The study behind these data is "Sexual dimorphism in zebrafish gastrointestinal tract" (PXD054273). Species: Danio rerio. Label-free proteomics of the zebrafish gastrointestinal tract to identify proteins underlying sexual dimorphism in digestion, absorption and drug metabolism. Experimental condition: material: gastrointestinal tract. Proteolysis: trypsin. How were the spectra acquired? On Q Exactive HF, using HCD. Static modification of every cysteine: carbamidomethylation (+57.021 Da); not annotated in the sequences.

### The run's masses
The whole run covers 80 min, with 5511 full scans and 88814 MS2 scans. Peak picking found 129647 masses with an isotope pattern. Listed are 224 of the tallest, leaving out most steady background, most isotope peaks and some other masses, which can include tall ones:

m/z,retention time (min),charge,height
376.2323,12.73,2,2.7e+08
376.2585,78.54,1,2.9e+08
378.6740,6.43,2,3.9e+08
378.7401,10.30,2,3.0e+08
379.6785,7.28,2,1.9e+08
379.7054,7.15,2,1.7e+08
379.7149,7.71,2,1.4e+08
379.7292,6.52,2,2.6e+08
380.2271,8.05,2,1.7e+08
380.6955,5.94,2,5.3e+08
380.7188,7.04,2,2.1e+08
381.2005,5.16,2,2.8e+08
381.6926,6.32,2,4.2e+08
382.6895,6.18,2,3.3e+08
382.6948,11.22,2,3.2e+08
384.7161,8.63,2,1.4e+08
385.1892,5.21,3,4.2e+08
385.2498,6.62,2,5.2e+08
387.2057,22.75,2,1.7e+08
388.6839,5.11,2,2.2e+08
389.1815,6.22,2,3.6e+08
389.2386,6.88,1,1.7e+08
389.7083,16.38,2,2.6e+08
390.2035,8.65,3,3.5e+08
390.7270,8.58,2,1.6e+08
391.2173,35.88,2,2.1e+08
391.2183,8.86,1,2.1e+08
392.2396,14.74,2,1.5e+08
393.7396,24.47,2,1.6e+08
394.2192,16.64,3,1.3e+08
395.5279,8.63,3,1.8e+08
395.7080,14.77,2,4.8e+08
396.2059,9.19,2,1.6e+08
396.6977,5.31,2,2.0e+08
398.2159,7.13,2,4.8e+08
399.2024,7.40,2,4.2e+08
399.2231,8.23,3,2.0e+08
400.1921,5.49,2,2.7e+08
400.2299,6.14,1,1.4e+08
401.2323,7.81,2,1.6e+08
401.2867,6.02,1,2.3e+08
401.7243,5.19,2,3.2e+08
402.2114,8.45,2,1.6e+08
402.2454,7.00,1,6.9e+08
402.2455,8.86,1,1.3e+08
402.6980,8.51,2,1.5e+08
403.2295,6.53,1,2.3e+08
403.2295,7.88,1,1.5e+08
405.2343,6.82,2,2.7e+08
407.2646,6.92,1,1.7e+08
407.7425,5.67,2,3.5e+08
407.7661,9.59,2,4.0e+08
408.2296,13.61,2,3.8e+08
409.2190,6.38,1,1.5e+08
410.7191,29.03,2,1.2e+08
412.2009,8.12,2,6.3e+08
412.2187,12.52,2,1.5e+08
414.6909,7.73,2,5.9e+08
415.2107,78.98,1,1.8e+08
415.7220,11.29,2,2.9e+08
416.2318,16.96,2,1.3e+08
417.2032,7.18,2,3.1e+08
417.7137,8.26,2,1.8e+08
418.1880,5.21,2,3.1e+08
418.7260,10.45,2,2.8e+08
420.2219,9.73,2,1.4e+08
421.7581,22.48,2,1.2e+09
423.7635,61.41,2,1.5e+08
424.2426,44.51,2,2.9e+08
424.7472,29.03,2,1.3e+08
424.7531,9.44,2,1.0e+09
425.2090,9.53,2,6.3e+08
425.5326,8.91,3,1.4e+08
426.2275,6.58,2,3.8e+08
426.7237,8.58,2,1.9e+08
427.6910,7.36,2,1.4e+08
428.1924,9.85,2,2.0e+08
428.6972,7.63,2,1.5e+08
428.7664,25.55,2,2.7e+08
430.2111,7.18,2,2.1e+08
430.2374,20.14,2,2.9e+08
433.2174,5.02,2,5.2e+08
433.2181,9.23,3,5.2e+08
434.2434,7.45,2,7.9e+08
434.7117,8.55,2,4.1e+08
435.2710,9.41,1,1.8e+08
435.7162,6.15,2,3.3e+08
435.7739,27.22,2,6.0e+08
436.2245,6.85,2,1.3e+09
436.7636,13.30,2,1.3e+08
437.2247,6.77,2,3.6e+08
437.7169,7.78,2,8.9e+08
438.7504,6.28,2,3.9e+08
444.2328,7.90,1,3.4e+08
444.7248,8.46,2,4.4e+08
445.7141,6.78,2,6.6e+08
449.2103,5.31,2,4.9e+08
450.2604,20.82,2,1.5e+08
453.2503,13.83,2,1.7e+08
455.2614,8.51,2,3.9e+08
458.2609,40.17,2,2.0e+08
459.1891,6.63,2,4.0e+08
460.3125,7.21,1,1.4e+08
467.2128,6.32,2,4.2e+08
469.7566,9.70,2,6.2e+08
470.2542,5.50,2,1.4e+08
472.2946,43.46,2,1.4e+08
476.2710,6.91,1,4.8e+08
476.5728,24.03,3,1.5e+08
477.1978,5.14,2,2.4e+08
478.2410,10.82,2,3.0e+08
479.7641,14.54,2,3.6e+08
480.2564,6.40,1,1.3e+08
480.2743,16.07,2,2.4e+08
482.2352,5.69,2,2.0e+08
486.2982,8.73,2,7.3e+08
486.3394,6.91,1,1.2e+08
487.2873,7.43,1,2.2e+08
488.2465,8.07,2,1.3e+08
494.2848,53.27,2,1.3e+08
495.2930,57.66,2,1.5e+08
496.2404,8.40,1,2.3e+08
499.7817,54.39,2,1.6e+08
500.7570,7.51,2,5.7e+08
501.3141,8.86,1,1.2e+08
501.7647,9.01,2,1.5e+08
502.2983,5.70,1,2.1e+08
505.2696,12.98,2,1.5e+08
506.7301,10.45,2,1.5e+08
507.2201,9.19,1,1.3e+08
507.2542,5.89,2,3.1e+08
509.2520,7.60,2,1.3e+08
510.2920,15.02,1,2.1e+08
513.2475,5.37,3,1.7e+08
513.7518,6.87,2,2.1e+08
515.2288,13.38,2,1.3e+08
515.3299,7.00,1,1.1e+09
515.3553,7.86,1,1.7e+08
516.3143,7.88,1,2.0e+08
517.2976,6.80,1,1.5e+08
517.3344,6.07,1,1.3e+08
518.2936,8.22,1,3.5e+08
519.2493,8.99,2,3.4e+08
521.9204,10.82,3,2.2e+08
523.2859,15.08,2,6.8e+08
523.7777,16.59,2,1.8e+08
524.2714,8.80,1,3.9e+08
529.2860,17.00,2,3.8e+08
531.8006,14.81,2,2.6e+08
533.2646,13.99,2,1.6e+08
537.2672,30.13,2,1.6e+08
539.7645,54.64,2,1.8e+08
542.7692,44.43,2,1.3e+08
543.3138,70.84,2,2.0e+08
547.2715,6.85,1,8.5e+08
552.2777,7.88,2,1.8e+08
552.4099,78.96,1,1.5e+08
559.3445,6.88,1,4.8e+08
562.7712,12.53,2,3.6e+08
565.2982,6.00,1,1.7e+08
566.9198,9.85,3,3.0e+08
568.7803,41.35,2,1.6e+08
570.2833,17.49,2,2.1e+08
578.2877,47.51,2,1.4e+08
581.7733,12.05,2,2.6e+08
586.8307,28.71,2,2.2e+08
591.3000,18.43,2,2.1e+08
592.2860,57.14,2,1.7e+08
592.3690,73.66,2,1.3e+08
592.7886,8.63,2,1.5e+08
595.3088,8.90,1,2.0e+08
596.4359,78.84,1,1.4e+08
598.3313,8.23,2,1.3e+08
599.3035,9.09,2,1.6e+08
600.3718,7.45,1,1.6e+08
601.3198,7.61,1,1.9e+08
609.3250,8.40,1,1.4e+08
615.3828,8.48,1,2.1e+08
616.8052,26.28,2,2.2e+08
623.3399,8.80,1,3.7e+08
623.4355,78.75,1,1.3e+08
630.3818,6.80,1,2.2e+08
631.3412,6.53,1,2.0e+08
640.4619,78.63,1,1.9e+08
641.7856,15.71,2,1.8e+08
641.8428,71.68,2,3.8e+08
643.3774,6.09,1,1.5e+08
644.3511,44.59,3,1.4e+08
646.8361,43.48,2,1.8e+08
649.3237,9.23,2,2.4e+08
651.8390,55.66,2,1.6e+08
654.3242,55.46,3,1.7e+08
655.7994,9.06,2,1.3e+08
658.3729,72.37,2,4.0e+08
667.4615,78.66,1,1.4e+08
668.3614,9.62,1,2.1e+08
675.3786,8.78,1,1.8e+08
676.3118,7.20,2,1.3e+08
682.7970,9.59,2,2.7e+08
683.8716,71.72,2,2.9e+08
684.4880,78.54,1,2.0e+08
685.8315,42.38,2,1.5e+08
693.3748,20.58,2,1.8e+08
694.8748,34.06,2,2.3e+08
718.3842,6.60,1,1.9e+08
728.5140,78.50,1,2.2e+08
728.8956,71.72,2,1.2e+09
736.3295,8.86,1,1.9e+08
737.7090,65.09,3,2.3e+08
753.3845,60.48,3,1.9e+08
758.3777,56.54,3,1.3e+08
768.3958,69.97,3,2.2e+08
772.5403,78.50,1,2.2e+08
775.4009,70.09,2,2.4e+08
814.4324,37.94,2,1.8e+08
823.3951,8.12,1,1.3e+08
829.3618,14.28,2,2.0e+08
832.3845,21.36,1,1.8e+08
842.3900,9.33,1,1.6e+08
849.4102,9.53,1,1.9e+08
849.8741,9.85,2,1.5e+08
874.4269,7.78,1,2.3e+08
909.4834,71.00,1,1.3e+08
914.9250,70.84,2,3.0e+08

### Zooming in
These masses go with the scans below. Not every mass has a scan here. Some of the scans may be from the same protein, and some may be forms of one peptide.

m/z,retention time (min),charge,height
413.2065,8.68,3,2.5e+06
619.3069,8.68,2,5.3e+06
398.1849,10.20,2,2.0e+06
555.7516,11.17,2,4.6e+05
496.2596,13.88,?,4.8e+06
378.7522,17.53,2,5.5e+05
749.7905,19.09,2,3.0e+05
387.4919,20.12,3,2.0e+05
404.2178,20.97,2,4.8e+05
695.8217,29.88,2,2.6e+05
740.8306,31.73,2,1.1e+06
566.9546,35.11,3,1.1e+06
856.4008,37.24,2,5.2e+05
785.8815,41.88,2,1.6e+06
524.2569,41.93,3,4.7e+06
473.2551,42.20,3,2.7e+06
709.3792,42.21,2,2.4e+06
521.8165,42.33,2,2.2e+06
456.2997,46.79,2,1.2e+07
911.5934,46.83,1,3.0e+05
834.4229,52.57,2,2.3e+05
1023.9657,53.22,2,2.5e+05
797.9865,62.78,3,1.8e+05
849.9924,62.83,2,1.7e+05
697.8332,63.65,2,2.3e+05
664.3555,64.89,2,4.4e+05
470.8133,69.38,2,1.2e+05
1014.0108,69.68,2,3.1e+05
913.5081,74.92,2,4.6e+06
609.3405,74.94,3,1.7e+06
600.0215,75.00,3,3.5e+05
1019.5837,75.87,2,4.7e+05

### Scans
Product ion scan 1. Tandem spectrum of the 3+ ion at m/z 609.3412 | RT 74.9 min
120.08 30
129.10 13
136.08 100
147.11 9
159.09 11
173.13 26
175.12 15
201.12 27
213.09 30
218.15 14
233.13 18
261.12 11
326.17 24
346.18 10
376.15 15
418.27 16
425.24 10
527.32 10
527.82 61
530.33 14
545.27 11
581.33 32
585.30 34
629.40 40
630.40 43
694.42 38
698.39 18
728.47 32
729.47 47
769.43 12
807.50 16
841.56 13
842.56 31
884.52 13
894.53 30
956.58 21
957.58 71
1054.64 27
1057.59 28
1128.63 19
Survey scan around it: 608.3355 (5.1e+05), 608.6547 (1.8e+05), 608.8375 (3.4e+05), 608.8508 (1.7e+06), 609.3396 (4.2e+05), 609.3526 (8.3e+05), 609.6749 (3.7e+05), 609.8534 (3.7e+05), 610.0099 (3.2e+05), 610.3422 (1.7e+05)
Candidate sequences:
#1 VTGAAGQIAYSLLYSIAK (99%)
Marked peaks: [(147.11, "y1"), (218.15, "y2"), (418.27, "y4"), (581.33, "y5"), (694.42, "y6"), (807.50, "y7"), (894.53, "y8"), (1057.59, "y9"), (1128.63, "y10"), (201.12, "b2"), (585.30, "b7"), (698.39, "b8"), (769.43, "b9"), (129.10, "y1-H2O"), (173.13, "a2"), (136.08, "imm Y")]

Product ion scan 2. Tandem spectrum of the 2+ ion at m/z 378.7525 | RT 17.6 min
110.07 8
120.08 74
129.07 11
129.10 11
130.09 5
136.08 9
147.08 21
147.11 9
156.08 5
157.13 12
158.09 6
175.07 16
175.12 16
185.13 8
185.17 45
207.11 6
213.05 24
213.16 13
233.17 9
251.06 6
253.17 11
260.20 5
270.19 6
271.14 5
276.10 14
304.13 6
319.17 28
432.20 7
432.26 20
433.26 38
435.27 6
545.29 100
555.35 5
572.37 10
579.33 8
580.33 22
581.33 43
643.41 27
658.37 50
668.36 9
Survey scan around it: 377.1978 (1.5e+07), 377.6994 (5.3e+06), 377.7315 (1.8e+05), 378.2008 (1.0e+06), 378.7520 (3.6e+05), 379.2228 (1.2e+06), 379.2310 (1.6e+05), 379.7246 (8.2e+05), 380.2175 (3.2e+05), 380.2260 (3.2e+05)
Candidate sequences:
#1 LAVNVLK (45%)
#2 IAQALLK (10%)
The fragments do not clearly separate these candidates.
Marked peaks for the first candidate: [(147.11, "y1"), (260.20, "y2"), (572.37, "y5"), (643.41, "y6"), (185.13, "b2"), (129.10, "y1-H2O"), (130.09, "y1-NH3"), (555.35, "y5-NH3"), (157.13, "a2")]

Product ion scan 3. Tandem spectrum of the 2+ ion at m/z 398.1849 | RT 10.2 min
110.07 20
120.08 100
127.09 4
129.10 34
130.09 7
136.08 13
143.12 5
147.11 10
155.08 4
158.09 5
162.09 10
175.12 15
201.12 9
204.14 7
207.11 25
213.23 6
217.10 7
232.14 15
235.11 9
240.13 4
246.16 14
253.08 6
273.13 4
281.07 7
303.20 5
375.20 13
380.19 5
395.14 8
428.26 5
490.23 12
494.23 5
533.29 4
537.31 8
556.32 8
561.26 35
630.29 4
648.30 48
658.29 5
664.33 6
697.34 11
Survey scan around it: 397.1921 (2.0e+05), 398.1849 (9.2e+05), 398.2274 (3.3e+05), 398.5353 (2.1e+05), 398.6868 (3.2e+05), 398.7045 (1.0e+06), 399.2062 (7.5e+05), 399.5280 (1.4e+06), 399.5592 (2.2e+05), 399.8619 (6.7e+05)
Candidate sequences:
#1 FSADEAR (99%)
Marked peaks: [(175.12, "y1"), (246.16, "y2"), (375.20, "y3"), (490.23, "y4"), (561.26, "y5"), (648.30, "y6"), (235.11, "b2"), (158.09, "y1-NH3"), (630.29, "y6-H2O"), (217.10, "b2-H2O"), (207.11, "a2"), (120.08, "imm F")]

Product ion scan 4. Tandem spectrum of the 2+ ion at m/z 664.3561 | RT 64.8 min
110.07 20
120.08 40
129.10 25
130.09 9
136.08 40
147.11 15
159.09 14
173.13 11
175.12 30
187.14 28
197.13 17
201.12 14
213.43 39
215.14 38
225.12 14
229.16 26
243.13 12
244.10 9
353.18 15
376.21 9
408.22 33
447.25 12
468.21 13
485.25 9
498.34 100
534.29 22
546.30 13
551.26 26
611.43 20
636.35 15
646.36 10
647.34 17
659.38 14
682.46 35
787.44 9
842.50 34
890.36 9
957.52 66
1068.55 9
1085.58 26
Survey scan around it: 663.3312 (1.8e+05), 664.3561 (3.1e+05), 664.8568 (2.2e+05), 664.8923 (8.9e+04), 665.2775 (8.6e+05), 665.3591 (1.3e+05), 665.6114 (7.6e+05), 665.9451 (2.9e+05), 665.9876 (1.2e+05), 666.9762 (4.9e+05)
Candidate sequences:
#1 ELQDCALPLLR (99%)
Marked peaks: [(175.12, "y1"), (498.34, "y4"), (611.43, "y5"), (682.46, "y6"), (842.50, "y7"), (957.52, "y8"), (1085.58, "y9"), (243.13, "b2"), (1068.55, "y9-NH3"), (534.29, "y9-H2O++"), (225.12, "b2-H2O"), (353.18, "b3-H2O"), (468.21, "b4-H2O"), (215.14, "a2"), (244.10, "internal QD")]

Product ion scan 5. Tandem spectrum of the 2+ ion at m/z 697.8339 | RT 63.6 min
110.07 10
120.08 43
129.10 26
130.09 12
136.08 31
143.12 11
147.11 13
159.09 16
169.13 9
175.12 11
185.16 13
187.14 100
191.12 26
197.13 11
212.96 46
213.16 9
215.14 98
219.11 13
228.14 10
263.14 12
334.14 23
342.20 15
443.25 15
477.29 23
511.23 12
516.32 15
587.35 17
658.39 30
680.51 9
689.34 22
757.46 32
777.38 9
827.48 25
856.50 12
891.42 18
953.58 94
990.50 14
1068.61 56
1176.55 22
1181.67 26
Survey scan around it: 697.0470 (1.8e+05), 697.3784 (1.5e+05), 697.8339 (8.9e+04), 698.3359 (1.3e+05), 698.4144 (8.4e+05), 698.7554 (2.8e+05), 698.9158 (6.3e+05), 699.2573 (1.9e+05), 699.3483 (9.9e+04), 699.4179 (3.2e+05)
Candidate sequences:
#1 AFDAVNDESWLK (99%)
Marked peaks: [(147.11, "y1"), (777.38, "y6"), (891.42, "y7"), (990.50, "y8"), (1176.55, "y10"), (219.11, "b2"), (334.14, "b3"), (129.10, "y1-H2O"), (130.09, "y1-NH3"), (191.12, "a2"), (120.08, "imm F"), (159.09, "imm W")]

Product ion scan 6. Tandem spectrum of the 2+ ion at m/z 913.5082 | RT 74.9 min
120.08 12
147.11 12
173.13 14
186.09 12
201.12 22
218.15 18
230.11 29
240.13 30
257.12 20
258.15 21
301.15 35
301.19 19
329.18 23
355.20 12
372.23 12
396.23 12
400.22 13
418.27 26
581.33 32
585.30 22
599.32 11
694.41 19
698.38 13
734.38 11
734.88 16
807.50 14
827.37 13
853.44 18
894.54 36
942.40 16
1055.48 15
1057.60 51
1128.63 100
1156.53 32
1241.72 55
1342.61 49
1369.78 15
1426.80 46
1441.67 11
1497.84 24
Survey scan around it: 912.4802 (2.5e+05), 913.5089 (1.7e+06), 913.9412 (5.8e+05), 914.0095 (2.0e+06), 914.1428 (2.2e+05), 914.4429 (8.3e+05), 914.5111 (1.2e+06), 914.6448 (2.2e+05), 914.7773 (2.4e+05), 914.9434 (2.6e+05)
Same neutral mass as scan 1, at another charge and at about the same time. The peaks in common include scan 1's y2, y4, y5, y6, y7, y8, y9 and y10.
Candidate sequences:
#1 VTGAAGQIAYSLLYSIAK (99%)
Marked peaks: [(147.11, "y1"), (218.15, "y2"), (418.27, "y4"), (581.33, "y5"), (694.41, "y6"), (807.50, "y7"), (894.54, "y8"), (1057.60, "y9"), (1128.63, "y10"), (1241.72, "y11"), (1369.78, "y12"), (1426.80, "y13"), (1497.84, "y14"), (201.12, "b2"), (258.15, "b3"), (329.18, "b4"), (400.22, "b5"), (585.30, "b7"), (698.38, "b8"), (240.13, "b3-H2O"), (173.13, "a2"), (301.19, "a4"), (186.09, "internal GQ"), (230.11, "internal TGA"), (257.12, "internal AGQ"), (301.15, "internal TGAA")]

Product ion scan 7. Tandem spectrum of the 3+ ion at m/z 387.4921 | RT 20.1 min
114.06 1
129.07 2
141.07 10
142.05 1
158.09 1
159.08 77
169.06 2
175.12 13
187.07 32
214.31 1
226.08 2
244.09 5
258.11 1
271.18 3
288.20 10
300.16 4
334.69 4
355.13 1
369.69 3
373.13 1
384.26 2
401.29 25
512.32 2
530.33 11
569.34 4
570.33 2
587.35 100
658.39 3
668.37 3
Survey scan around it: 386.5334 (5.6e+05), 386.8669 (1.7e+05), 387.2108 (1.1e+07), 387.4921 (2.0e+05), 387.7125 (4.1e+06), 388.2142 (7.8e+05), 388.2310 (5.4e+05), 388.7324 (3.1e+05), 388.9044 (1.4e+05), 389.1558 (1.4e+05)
Candidate sequences: no confident match

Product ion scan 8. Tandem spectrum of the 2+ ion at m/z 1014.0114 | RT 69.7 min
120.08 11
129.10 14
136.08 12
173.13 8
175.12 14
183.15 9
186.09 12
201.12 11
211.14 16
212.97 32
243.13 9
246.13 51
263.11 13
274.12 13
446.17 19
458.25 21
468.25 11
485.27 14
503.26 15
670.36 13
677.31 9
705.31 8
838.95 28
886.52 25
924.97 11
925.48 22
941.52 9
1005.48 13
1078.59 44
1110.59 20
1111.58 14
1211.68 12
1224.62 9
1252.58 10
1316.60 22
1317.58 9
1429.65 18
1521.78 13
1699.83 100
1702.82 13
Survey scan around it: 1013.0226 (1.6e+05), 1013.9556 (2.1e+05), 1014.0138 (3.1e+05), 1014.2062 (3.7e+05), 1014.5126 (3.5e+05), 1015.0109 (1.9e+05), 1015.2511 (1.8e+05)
Candidate sequences:
#1 SLANVILGGYGTSSTGTGKP[Oxidation]M (65%)
Marked peaks: [(263.11, "y2"), (1429.65, "y15"), (201.12, "b2"), (485.27, "b5"), (173.13, "a2"), (136.08, "imm Y")]

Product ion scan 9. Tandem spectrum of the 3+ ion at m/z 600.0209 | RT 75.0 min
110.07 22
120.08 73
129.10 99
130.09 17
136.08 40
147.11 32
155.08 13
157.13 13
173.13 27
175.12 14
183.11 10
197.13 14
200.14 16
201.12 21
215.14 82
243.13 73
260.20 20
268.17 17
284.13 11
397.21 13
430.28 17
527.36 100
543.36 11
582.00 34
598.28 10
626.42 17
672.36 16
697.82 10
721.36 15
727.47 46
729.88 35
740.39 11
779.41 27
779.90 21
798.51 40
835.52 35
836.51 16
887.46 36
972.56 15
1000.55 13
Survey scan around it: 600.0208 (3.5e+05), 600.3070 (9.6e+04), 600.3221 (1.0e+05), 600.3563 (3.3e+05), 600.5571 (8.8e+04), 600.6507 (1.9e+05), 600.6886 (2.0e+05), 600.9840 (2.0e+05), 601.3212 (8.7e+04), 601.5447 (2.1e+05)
Candidate sequences:
#1 AKPGEISGFLATVPGLLK (99%)
Marked peaks: [(147.11, "y1"), (260.20, "y2"), (527.36, "y5"), (626.42, "y6"), (727.47, "y7"), (798.51, "y8"), (200.14, "b2"), (740.39, "b8"), (887.46, "b9"), (1000.55, "b10"), (129.10, "y1-H2O"), (130.09, "y1-NH3"), (183.11, "b2-NH3"), (268.17, "internal PGL"), (284.13, "internal PGE"), (397.21, "internal PGEI"), (120.08, "imm F")]

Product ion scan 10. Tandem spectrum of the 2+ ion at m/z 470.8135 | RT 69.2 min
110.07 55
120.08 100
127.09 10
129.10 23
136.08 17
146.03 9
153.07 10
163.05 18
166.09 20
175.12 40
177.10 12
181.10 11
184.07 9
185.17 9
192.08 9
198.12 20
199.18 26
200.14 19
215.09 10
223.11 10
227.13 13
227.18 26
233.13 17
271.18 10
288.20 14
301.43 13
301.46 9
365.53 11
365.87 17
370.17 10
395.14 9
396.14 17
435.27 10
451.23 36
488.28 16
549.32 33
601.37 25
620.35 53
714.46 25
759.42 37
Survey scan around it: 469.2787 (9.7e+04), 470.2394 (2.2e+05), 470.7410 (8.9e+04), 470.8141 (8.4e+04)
Candidate sequences:
#1 LLILALER (75%)
Marked peaks: [(175.12, "y1"), (488.28, "y4"), (601.37, "y5"), (714.46, "y6"), (227.18, "b2"), (199.18, "a2")]

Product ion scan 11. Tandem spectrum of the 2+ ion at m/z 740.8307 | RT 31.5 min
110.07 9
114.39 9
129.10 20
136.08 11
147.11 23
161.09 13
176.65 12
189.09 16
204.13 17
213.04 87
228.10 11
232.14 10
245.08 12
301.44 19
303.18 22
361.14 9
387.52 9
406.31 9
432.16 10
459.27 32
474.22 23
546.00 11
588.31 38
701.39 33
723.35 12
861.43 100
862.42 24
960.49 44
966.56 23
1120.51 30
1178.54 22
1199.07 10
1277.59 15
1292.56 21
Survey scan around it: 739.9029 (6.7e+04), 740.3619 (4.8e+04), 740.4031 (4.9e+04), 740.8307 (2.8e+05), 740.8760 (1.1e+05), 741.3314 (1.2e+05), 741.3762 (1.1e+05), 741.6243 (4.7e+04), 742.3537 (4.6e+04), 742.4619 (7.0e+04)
Candidate sequences:
#1 TSGDCVCIEGVAGR (99%)
Marked peaks: [(232.14, "y2"), (303.18, "y3"), (459.27, "y5"), (588.31, "y6"), (701.39, "y7"), (861.43, "y8"), (960.49, "y9"), (1120.51, "y10"), (1292.56, "y12"), (189.09, "b2"), (361.14, "b4"), (228.10, "b3-H2O"), (161.09, "a2"), (432.16, "internal GDCV")]

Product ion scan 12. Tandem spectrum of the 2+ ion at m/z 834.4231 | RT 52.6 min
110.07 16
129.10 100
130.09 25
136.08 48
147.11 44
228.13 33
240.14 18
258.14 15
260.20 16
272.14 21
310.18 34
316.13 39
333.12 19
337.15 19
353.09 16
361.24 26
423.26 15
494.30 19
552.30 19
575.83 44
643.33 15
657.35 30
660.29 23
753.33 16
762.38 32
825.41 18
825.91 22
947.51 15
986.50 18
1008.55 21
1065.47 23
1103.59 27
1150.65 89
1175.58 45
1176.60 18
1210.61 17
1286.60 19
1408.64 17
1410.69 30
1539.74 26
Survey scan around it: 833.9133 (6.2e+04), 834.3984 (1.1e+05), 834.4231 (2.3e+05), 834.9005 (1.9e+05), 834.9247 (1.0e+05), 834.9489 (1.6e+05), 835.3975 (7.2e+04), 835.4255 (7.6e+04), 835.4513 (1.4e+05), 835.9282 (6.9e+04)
Candidate sequences:
#1 KEEASDYLELETIK (99%)
Marked peaks: [(147.11, "y1"), (260.20, "y2"), (361.24, "y3"), (423.26, "y7++"), (1008.55, "y8"), (1210.61, "y10"), (1410.69, "y12"), (1539.74, "y13"), (258.14, "b2"), (660.29, "b6"), (1065.47, "b9"), (1408.64, "b12"), (129.10, "y1-H2O"), (130.09, "y1-NH3"), (240.14, "b2-H2O"), (825.41, "parent-H2O++"), (825.91, "parent-NH3++"), (136.08, "imm Y")]

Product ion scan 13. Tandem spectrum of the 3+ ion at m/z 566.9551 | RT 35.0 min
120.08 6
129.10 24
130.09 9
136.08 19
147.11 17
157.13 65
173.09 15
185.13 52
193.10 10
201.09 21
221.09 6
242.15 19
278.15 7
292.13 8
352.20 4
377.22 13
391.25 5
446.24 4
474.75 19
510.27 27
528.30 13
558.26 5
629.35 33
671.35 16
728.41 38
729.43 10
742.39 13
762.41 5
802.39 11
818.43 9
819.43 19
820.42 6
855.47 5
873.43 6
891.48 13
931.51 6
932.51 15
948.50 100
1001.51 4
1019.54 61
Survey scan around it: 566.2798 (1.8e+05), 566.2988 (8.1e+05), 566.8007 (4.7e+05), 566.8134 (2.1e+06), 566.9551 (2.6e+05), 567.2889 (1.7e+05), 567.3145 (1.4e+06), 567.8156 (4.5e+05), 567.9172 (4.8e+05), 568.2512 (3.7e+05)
Candidate sequences: none found

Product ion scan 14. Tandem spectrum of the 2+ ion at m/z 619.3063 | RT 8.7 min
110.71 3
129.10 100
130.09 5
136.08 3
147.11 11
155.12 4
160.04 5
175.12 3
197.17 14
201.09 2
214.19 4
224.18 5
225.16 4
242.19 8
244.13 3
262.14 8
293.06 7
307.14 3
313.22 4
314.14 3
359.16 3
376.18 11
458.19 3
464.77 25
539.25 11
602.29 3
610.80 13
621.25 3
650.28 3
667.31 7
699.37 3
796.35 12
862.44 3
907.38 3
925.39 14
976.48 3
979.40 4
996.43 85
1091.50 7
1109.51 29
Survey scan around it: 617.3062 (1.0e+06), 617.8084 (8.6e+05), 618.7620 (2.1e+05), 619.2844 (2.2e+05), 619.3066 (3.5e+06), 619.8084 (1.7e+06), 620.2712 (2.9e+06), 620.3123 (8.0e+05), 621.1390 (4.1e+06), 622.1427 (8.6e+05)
Candidate sequences:
#1 KIAEEQYNDK (99%)
Marked peaks: [(147.11, "y1"), (262.14, "y2"), (376.18, "y3"), (539.25, "y4"), (667.31, "y5"), (796.35, "y6"), (925.39, "y7"), (996.43, "y8"), (1109.51, "y9"), (242.19, "b2"), (313.22, "b3"), (699.37, "b6"), (862.44, "b7"), (976.48, "b8"), (1091.50, "b9"), (129.10, "y1-H2O"), (130.09, "y1-NH3"), (244.13, "y2-H2O"), (359.16, "y3-NH3"), (650.28, "y5-NH3"), (907.38, "y7-H2O"), (979.40, "y8-NH3"), (224.18, "b2-H2O"), (225.16, "b2-NH3"), (214.19, "a2"), (610.80, "parent-NH3++"), (201.09, "internal AE"), (458.19, "internal AEEQ"), (136.08, "imm Y")]

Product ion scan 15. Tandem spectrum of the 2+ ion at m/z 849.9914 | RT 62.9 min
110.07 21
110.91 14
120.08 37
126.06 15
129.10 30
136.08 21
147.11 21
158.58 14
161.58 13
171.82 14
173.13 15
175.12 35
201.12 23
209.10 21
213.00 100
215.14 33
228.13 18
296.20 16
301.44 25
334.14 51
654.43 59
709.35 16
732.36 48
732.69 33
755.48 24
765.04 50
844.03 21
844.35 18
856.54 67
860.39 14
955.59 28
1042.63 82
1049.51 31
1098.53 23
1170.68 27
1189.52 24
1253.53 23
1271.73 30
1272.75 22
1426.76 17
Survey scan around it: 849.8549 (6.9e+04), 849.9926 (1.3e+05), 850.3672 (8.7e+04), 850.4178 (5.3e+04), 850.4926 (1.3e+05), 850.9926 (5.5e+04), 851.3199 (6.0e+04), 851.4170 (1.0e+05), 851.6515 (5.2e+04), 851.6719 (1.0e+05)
Candidate sequences:
#1 VTLNTQSVTTPVGIIR (99%)
Marked peaks: [(175.12, "y1"), (654.43, "y6"), (755.48, "y7"), (856.54, "y8"), (955.59, "y9"), (1042.63, "y10"), (1170.68, "y11"), (1271.73, "y12"), (201.12, "b2"), (296.20, "b3-H2O"), (173.13, "a2")]

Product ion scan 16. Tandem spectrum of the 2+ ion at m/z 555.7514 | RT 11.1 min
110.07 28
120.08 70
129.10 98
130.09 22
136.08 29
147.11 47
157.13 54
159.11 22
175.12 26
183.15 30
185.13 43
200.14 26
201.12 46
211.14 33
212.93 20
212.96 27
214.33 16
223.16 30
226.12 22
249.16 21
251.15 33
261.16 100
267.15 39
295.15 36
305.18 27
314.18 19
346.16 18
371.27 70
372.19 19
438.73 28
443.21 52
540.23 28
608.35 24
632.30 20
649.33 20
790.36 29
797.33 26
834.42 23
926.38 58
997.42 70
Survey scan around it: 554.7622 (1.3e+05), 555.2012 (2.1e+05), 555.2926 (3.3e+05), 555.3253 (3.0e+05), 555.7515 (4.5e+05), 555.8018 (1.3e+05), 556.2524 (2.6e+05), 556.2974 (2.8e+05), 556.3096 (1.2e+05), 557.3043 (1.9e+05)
Candidate sequences:
#1 IAEEQYN[Deamidated]DK (90%)
Marked peaks: [(147.11, "y1"), (540.23, "y4"), (797.33, "y6"), (926.38, "y7"), (997.42, "y8"), (185.13, "b2"), (443.21, "b4"), (129.10, "y1-H2O"), (130.09, "y1-NH3"), (157.13, "a2"), (136.08, "imm Y")]

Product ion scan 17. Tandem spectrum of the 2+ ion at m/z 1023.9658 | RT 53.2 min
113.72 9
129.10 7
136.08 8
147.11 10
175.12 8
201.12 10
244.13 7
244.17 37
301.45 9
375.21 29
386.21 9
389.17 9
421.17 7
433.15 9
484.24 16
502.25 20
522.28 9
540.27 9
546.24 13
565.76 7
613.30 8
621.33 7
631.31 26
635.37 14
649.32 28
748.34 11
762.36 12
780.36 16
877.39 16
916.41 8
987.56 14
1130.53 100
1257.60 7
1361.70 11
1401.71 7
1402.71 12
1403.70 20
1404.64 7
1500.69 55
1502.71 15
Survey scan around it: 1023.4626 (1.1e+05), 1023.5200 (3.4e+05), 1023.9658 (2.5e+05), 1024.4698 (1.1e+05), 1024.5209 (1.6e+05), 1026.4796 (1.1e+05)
Candidate sequences:
#1 ISGQCPCLPGVEGQLCDR isolated at M+1 (90%)
Marked peaks: [(175.12, "y1"), (748.34, "y6"), (877.39, "y7"), (1130.53, "y10"), (565.76, "y10++"), (1500.69, "y13"), (201.12, "b2"), (386.21, "b4"), (546.24, "b5"), (916.41, "b8"), (433.15, "y3-NH3"), (613.30, "y11-H2O++")]

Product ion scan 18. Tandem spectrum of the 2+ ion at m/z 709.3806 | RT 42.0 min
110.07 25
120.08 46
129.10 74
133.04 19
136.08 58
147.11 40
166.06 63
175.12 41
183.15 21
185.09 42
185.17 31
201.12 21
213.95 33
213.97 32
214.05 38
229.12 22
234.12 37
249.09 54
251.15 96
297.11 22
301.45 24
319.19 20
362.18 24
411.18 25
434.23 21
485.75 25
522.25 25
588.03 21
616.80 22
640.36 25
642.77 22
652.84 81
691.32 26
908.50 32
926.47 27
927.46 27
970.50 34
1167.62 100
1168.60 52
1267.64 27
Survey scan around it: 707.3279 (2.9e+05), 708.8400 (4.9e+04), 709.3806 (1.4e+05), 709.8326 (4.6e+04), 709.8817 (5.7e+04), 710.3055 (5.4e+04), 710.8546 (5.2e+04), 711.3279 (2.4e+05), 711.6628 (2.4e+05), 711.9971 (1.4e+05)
Candidate sequences:
#1 IHCVVYVIDATK (99%)
Marked peaks: [(147.11, "y1"), (319.19, "y3"), (434.23, "y4"), (908.50, "y8"), (1167.62, "y10"), (652.84, "y11++"), (251.15, "b2"), (411.18, "b3"), (129.10, "y1-H2O"), (110.07, "imm H"), (133.04, "imm C(cam)"), (136.08, "imm Y")]

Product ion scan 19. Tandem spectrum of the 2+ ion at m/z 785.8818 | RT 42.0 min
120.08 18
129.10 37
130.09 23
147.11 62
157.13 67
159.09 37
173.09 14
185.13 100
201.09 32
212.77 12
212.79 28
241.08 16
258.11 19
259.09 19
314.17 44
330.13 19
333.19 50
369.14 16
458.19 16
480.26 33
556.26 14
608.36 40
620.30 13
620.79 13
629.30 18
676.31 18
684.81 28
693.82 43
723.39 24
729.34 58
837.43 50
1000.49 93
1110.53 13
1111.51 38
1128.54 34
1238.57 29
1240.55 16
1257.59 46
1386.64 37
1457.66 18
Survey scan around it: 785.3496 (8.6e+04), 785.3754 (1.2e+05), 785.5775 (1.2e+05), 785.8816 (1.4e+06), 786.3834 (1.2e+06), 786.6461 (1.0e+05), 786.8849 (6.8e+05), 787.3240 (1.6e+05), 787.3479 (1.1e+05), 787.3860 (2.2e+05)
Relative to scan 16, the neutral mass is about 460.26 Da heavier. Recurring here: scan 16's b2 and y1. Moved by the same mass: scan 16's y4 to 1000.49 (y7 here), y6 to 1257.59 (y9 here), y7 to 1386.64 (y10 here), y8 to 1457.66 (y11 here).
Candidate sequences:
#1 IAEEQYNDKFWK (99%)
Marked peaks: [(147.11, "y1"), (333.19, "y2"), (480.26, "y3"), (608.36, "y4"), (723.39, "y5"), (837.43, "y6"), (1000.49, "y7"), (1128.54, "y8"), (1257.59, "y9"), (629.30, "y9++"), (1386.64, "y10"), (693.82, "y10++"), (1457.66, "y11"), (729.34, "y11++"), (185.13, "b2"), (314.17, "b3"), (1238.57, "b10"), (129.10, "y1-H2O"), (130.09, "y1-NH3"), (1110.53, "y8-H2O"), (1111.51, "y8-NH3"), (556.26, "y8-NH3++"), (620.30, "y9-H2O++"), (684.81, "y10-H2O++"), (157.13, "a2"), (173.09, "internal AE-CO"), (201.09, "internal AE"), (241.08, "internal EE-H2O"), (258.11, "internal EQ"), (259.09, "internal EE"), (330.13, "internal AEE"), (458.19, "internal AEEQ"), (120.08, "imm F"), (159.09, "imm W"), (620.79, "y9-H2O++ isotope")]

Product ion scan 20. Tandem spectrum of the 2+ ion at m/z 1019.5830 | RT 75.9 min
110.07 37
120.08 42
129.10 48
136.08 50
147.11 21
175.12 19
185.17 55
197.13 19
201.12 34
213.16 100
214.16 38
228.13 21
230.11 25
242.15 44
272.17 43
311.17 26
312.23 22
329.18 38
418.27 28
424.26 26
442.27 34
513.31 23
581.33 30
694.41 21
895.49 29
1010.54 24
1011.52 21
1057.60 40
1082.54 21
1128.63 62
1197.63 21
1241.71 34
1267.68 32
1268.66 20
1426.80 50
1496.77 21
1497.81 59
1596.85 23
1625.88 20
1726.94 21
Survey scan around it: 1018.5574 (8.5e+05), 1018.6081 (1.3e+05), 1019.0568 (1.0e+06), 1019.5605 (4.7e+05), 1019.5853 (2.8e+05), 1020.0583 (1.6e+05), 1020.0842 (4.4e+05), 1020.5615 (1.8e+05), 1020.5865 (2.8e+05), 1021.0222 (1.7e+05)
Compared with scan 6, this peptide measures about 212.15 Da heavier. Recurring here: scan 6's y4, y5, y6, y9, y10, y11, y13 and y14.
Candidate sequences:
#1 VLVTGAAGQIAYSLLYSIAK (99%)
Marked peaks: [(147.11, "y1"), (418.27, "y4"), (581.33, "y5"), (694.41, "y6"), (1057.60, "y9"), (1128.63, "y10"), (1241.71, "y11"), (1426.80, "y13"), (1497.81, "y14"), (1625.88, "y16"), (1726.94, "y17"), (213.16, "b2"), (312.23, "b3"), (129.10, "y1-H2O"), (201.12, "y2-NH3"), (185.17, "a2"), (230.11, "internal TGA"), (136.08, "imm Y")]
Another precursor seems to contribute: QLSIVTQAIAGAAHTLDDVI (2+, m/z 1018.56): b2 242.15, b3 329.18, b4 442.27, y10 1011.52, y11 1082.54

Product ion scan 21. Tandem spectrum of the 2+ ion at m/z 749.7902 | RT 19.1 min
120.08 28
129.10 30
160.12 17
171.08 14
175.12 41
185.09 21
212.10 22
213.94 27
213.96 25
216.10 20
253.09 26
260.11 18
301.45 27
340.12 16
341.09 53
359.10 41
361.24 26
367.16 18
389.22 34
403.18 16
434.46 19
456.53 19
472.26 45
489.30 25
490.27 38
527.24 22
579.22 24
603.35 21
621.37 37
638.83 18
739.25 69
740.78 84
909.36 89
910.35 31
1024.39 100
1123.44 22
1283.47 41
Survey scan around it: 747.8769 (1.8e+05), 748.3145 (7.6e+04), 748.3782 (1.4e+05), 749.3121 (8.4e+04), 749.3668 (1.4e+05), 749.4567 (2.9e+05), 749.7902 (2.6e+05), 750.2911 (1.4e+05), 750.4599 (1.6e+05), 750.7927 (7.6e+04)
Candidate sequences:
#1 QSCVDGLCECDR (99%)
Marked peaks: [(175.12, "y1"), (579.22, "y4"), (739.25, "y5"), (909.36, "y7"), (1024.39, "y8"), (1123.44, "y9"), (1283.47, "y10"), (216.10, "b2"), (359.10, "b3-NH3"), (740.78, "parent-H2O++"), (260.11, "internal CV")]

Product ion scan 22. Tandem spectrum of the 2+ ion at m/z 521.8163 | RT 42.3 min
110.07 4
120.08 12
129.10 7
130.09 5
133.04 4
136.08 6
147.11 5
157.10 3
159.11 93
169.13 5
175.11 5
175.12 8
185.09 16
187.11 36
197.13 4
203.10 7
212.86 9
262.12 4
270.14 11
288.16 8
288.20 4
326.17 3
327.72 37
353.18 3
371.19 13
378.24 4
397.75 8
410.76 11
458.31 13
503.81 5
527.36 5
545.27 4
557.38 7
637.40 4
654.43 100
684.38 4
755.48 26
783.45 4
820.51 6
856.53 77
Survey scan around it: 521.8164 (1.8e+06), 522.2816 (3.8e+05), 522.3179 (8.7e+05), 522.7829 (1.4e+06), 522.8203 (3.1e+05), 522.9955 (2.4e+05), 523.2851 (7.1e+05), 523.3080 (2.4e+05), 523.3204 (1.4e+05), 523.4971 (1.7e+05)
Against scan 15, the neutral mass is about 656.35 Da lighter. Shared peaks include that scan's y6, y7 and y8.
Candidate sequences:
#1 SVTTPVGIIR (99%)
Marked peaks: [(288.20, "y2"), (458.31, "y4"), (557.38, "y5"), (654.43, "y6"), (327.72, "y6++"), (755.48, "y7"), (378.24, "y7++"), (856.53, "y8"), (187.11, "b2"), (288.16, "b3"), (637.40, "y6-NH3"), (270.14, "b3-H2O"), (371.19, "b4-H2O"), (159.11, "a2"), (129.10, "internal VG-CO"), (157.10, "internal VG"), (169.13, "internal PV-CO"), (175.11, "internal TT-CO"), (185.09, "internal TT-H2O"), (197.13, "internal PV"), (203.10, "internal TT")]

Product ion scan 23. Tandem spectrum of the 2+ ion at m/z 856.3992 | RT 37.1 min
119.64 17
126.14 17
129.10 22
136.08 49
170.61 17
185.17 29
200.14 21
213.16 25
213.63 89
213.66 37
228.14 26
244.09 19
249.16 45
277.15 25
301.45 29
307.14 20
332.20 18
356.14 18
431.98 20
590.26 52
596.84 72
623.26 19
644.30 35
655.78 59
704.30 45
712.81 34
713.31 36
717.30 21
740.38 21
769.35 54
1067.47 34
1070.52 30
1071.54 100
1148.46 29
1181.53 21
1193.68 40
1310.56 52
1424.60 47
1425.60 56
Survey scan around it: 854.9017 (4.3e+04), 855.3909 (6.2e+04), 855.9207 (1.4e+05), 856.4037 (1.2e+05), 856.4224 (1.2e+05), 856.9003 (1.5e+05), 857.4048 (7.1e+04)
Candidate sequences:
#1 YLTEHPDPNNENIVG (99%)
Marked peaks: [(277.15, "b2"), (644.30, "b5"), (1067.47, "b9"), (1181.53, "b10"), (1310.56, "b11"), (655.78, "b11++"), (1424.60, "b12"), (712.81, "b12++"), (769.35, "b13++"), (704.30, "b12-NH3++"), (249.16, "a2"), (136.08, "imm Y"), (713.31, "b12++ isotope"), (1425.60, "b12 isotope")]

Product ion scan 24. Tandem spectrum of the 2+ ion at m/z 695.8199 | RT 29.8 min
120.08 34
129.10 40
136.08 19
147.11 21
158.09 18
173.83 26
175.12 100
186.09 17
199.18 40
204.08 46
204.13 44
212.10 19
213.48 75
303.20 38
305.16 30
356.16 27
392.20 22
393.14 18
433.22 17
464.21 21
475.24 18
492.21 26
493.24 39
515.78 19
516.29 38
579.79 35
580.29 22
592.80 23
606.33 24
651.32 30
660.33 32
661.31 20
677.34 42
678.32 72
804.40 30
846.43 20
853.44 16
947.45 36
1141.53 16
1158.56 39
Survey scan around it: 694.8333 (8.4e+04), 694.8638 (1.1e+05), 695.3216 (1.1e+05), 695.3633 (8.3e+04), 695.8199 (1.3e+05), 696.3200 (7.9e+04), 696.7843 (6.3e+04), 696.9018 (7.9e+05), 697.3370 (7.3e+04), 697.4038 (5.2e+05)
Candidate sequences:
#1 CAPNTWNINSGR isolated at M+1 (99%)
Marked peaks: [(175.12, "y1"), (433.22, "y4"), (660.33, "y6"), (846.43, "y7"), (947.45, "y8"), (1158.56, "y10"), (579.79, "y10++"), (158.09, "y1-NH3"), (1141.53, "y10-NH3"), (204.08, "a2")]

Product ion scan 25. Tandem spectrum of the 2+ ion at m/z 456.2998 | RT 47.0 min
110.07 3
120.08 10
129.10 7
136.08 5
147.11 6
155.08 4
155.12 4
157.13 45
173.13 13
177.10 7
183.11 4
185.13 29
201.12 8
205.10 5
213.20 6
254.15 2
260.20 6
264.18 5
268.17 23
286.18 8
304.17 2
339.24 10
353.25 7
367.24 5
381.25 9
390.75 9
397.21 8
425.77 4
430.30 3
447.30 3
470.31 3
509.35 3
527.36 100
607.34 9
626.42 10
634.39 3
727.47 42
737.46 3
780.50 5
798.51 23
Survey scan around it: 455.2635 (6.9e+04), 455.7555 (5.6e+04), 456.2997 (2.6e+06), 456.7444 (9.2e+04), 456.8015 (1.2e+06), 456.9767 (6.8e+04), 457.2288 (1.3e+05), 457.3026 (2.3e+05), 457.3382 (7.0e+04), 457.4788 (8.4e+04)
Relative to scan 9, this peptide measures about 886.46 Da lighter. The peaks in common include that scan's y1, y2, y5, y6, y7 and y8.
Candidate sequences:
#1 LATVPGLLK (99%)
Marked peaks: [(147.11, "y1"), (260.20, "y2"), (430.30, "y4"), (527.36, "y5"), (264.18, "y5++"), (626.42, "y6"), (727.47, "y7"), (798.51, "y8"), (185.13, "b2"), (286.18, "b3"), (129.10, "y1-H2O"), (780.50, "y8-H2O"), (390.75, "y8-H2O++"), (268.17, "b3-H2O"), (367.24, "b4-H2O"), (634.39, "b7-H2O"), (157.13, "a2"), (447.30, "parent-H2O++"), (155.08, "internal PG"), (173.13, "internal TV-CO"), (183.11, "internal TV-H2O"), (201.12, "internal TV"), (254.15, "internal VPG"), (381.25, "internal PGLL")]

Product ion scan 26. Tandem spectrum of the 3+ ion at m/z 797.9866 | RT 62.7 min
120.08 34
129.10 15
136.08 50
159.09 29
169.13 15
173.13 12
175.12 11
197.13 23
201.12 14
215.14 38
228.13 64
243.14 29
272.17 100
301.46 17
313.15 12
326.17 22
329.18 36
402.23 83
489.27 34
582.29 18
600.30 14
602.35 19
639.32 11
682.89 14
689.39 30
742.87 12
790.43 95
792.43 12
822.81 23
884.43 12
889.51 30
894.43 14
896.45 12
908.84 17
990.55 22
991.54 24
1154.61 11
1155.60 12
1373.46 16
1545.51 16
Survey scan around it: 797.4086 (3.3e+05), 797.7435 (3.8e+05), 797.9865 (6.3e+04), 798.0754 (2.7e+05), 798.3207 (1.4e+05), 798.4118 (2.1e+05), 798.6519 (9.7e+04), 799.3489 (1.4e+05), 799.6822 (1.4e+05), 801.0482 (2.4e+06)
Candidate sequences:
#1 ELFWGDPEVECHACDCDPR (90%)
Marked peaks: [(175.12, "y1"), (272.17, "y2"), (822.81, "y13++"), (908.84, "y15++"), (243.14, "b2"), (215.14, "a2"), (326.17, "internal PEV"), (120.08, "imm F"), (159.09, "imm W")]
Another precursor seems to contribute: VQTPSSPQSPVEYTVTSLSPGTK (3+, m/z 797.41): b2 228.13, b3 329.18, y4 402.23, b6 600.30, y6 602.35, y7 689.39, y8 790.43, y10 990.55

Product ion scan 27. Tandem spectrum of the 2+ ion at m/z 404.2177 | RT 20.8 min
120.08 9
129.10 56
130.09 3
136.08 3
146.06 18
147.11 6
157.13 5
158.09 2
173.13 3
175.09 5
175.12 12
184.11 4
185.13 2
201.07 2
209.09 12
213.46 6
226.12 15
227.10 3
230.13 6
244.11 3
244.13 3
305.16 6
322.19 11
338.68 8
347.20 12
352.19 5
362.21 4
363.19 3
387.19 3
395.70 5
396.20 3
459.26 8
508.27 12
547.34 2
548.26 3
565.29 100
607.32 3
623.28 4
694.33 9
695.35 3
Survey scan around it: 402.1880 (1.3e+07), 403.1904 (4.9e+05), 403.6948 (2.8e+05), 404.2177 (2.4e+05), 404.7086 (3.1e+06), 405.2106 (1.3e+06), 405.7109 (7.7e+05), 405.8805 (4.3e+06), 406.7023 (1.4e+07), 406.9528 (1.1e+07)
Candidate sequences:
#1 ISLMSEK (90%)
Marked peaks: [(147.11, "y1"), (363.19, "y3"), (607.32, "y5"), (694.33, "y6"), (129.10, "y1-H2O"), (130.09, "y1-NH3"), (173.13, "a2"), (395.70, "parent-NH3++")]

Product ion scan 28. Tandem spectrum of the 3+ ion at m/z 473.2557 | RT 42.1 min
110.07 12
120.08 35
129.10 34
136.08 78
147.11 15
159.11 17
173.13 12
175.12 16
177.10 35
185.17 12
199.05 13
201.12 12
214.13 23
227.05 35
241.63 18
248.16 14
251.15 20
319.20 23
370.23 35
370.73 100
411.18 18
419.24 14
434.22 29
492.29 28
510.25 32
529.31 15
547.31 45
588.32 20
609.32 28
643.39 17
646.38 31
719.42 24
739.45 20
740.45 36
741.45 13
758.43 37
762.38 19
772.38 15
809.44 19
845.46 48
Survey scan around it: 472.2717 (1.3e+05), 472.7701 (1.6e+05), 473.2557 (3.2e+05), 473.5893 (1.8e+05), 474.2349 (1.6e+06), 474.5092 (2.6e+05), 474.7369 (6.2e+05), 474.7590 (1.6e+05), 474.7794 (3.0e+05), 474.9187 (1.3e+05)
Same neutral mass as scan 18, in a different charge state and at about the same time. Shared peaks include that scan's b2, b3, y1, y3 and y4.
Candidate sequences:
#1 IHCVVYVIDATK (99%)
Marked peaks: [(147.11, "y1"), (248.16, "y2"), (319.20, "y3"), (434.22, "y4"), (547.31, "y5"), (646.38, "y6"), (809.44, "y7"), (251.15, "b2"), (411.18, "b3"), (510.25, "b4"), (609.32, "b5"), (772.38, "b6"), (129.10, "y1-H2O"), (110.07, "imm H"), (136.08, "imm Y")]

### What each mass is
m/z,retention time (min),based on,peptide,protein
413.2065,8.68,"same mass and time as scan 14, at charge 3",KIAEEQYNDK,hsp90b1
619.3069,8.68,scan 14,KIAEEQYNDK,hsp90b1
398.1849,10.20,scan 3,FSADEAR,prpf8
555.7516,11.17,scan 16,IAEEQYN[Deamidated]DK,hsp90b1
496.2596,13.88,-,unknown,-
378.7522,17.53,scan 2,LAVNVLK (only a guess),-
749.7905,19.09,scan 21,QSCVDGLCECDR,lamb1b
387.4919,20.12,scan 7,unknown,-
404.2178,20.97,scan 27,ISLMSEK,ifi44f4
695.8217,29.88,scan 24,CAPNTWNINSGR isolated at M+1,lamb1b
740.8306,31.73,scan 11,TSGDCVCIEGVAGR,lamb1b
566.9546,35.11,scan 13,unknown,-
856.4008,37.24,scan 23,YLTEHPDPNNENIVG,prpf8
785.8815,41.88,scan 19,IAEEQYNDKFWK,hsp90b1
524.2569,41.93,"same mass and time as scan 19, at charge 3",IAEEQYNDKFWK,hsp90b1
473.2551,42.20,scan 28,IHCVVYVIDATK,ifi44f4
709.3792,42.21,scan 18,IHCVVYVIDATK,ifi44f4
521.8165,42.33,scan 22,SVTTPVGIIR,Myeloid-associated differentiation marker homolog-like (Q6P5K9)
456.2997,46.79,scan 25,LATVPGLLK,Myeloid-associated differentiation marker homolog-like (Q6P5K9)
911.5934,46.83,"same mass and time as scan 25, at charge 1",LATVPGLLK,Myeloid-associated differentiation marker homolog-like (Q6P5K9)
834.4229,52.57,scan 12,KEEASDYLELETIK,hsp90b1
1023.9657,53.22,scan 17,ISGQCPCLPGVEGQLCDR isolated at M+1,lamb1b
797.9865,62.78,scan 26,ELFWGDPEVECHACDCDPR,lamb1b
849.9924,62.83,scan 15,VTLNTQSVTTPVGIIR,Myeloid-associated differentiation marker homolog-like (Q6P5K9)
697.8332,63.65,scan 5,AFDAVNDESWLK,mdh1aa
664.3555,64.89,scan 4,ELQDCALPLLR,mdh1aa
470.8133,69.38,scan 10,LLILALER (uncertain),"prpf8, if the peptide is right"
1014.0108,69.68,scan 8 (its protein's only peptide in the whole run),SLANVILGGYGTSSTGTGKP[Oxidation]M (uncertain),"nnt, if the peptide is right (rests on one peptide)"
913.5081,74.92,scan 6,VTGAAGQIAYSLLYSIAK,mdh1aa
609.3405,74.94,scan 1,VTGAAGQIAYSLLYSIAK,mdh1aa
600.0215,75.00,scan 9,AKPGEISGFLATVPGLLK,Myeloid-associated differentiation marker homolog-like (Q6P5K9)
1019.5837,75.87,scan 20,VLVTGAAGQIAYSLLYSIAK,mdh1aa

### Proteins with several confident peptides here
- Scans 1, 4, 5, 6 and 20: 4 peptides of Malate dehydrogenase (mdh1aa, A0A8M1P861). These scans cover residues 7-26, 56-66 and 209-220 of its 354 residues.
- Scans 3 and 23: 2 peptides of Pre-mRNA-processing-splicing factor 8 (prpf8, A0A8M2B4I2). These scans cover residues 1108-1114 and 1120-1134 of its 2342 residues. Scan 10 may belong here too.
- Scans 9, 15, 22 and 25: 4 peptides of Myeloid-associated differentiation marker homolog-like (zgc:77748, Q6P5K9). These scans cover residues 2-17 and 132-149 of its 288 residues.
- Scans 11, 17, 21, 24 and 26: 5 peptides of Laminin subunit beta-1b precursor (lamb1b, F1REL9). These scans cover residues 1024-1065, 1105-1123 and 1133-1146 of its 1767 residues.
- Scans 12, 14, 16 and 19: 4 peptides of Endoplasmin (hsp90b1, Q7T3L3). These scans cover residues 252-265 and 474-486 of its 793 residues.
- Scans 18, 27 and 28: 2 peptides of Uncharacterized protein isoform X1 (ifi44f4, A0AC58IEY2). These scans cover residues 330-348 of its 459 residues.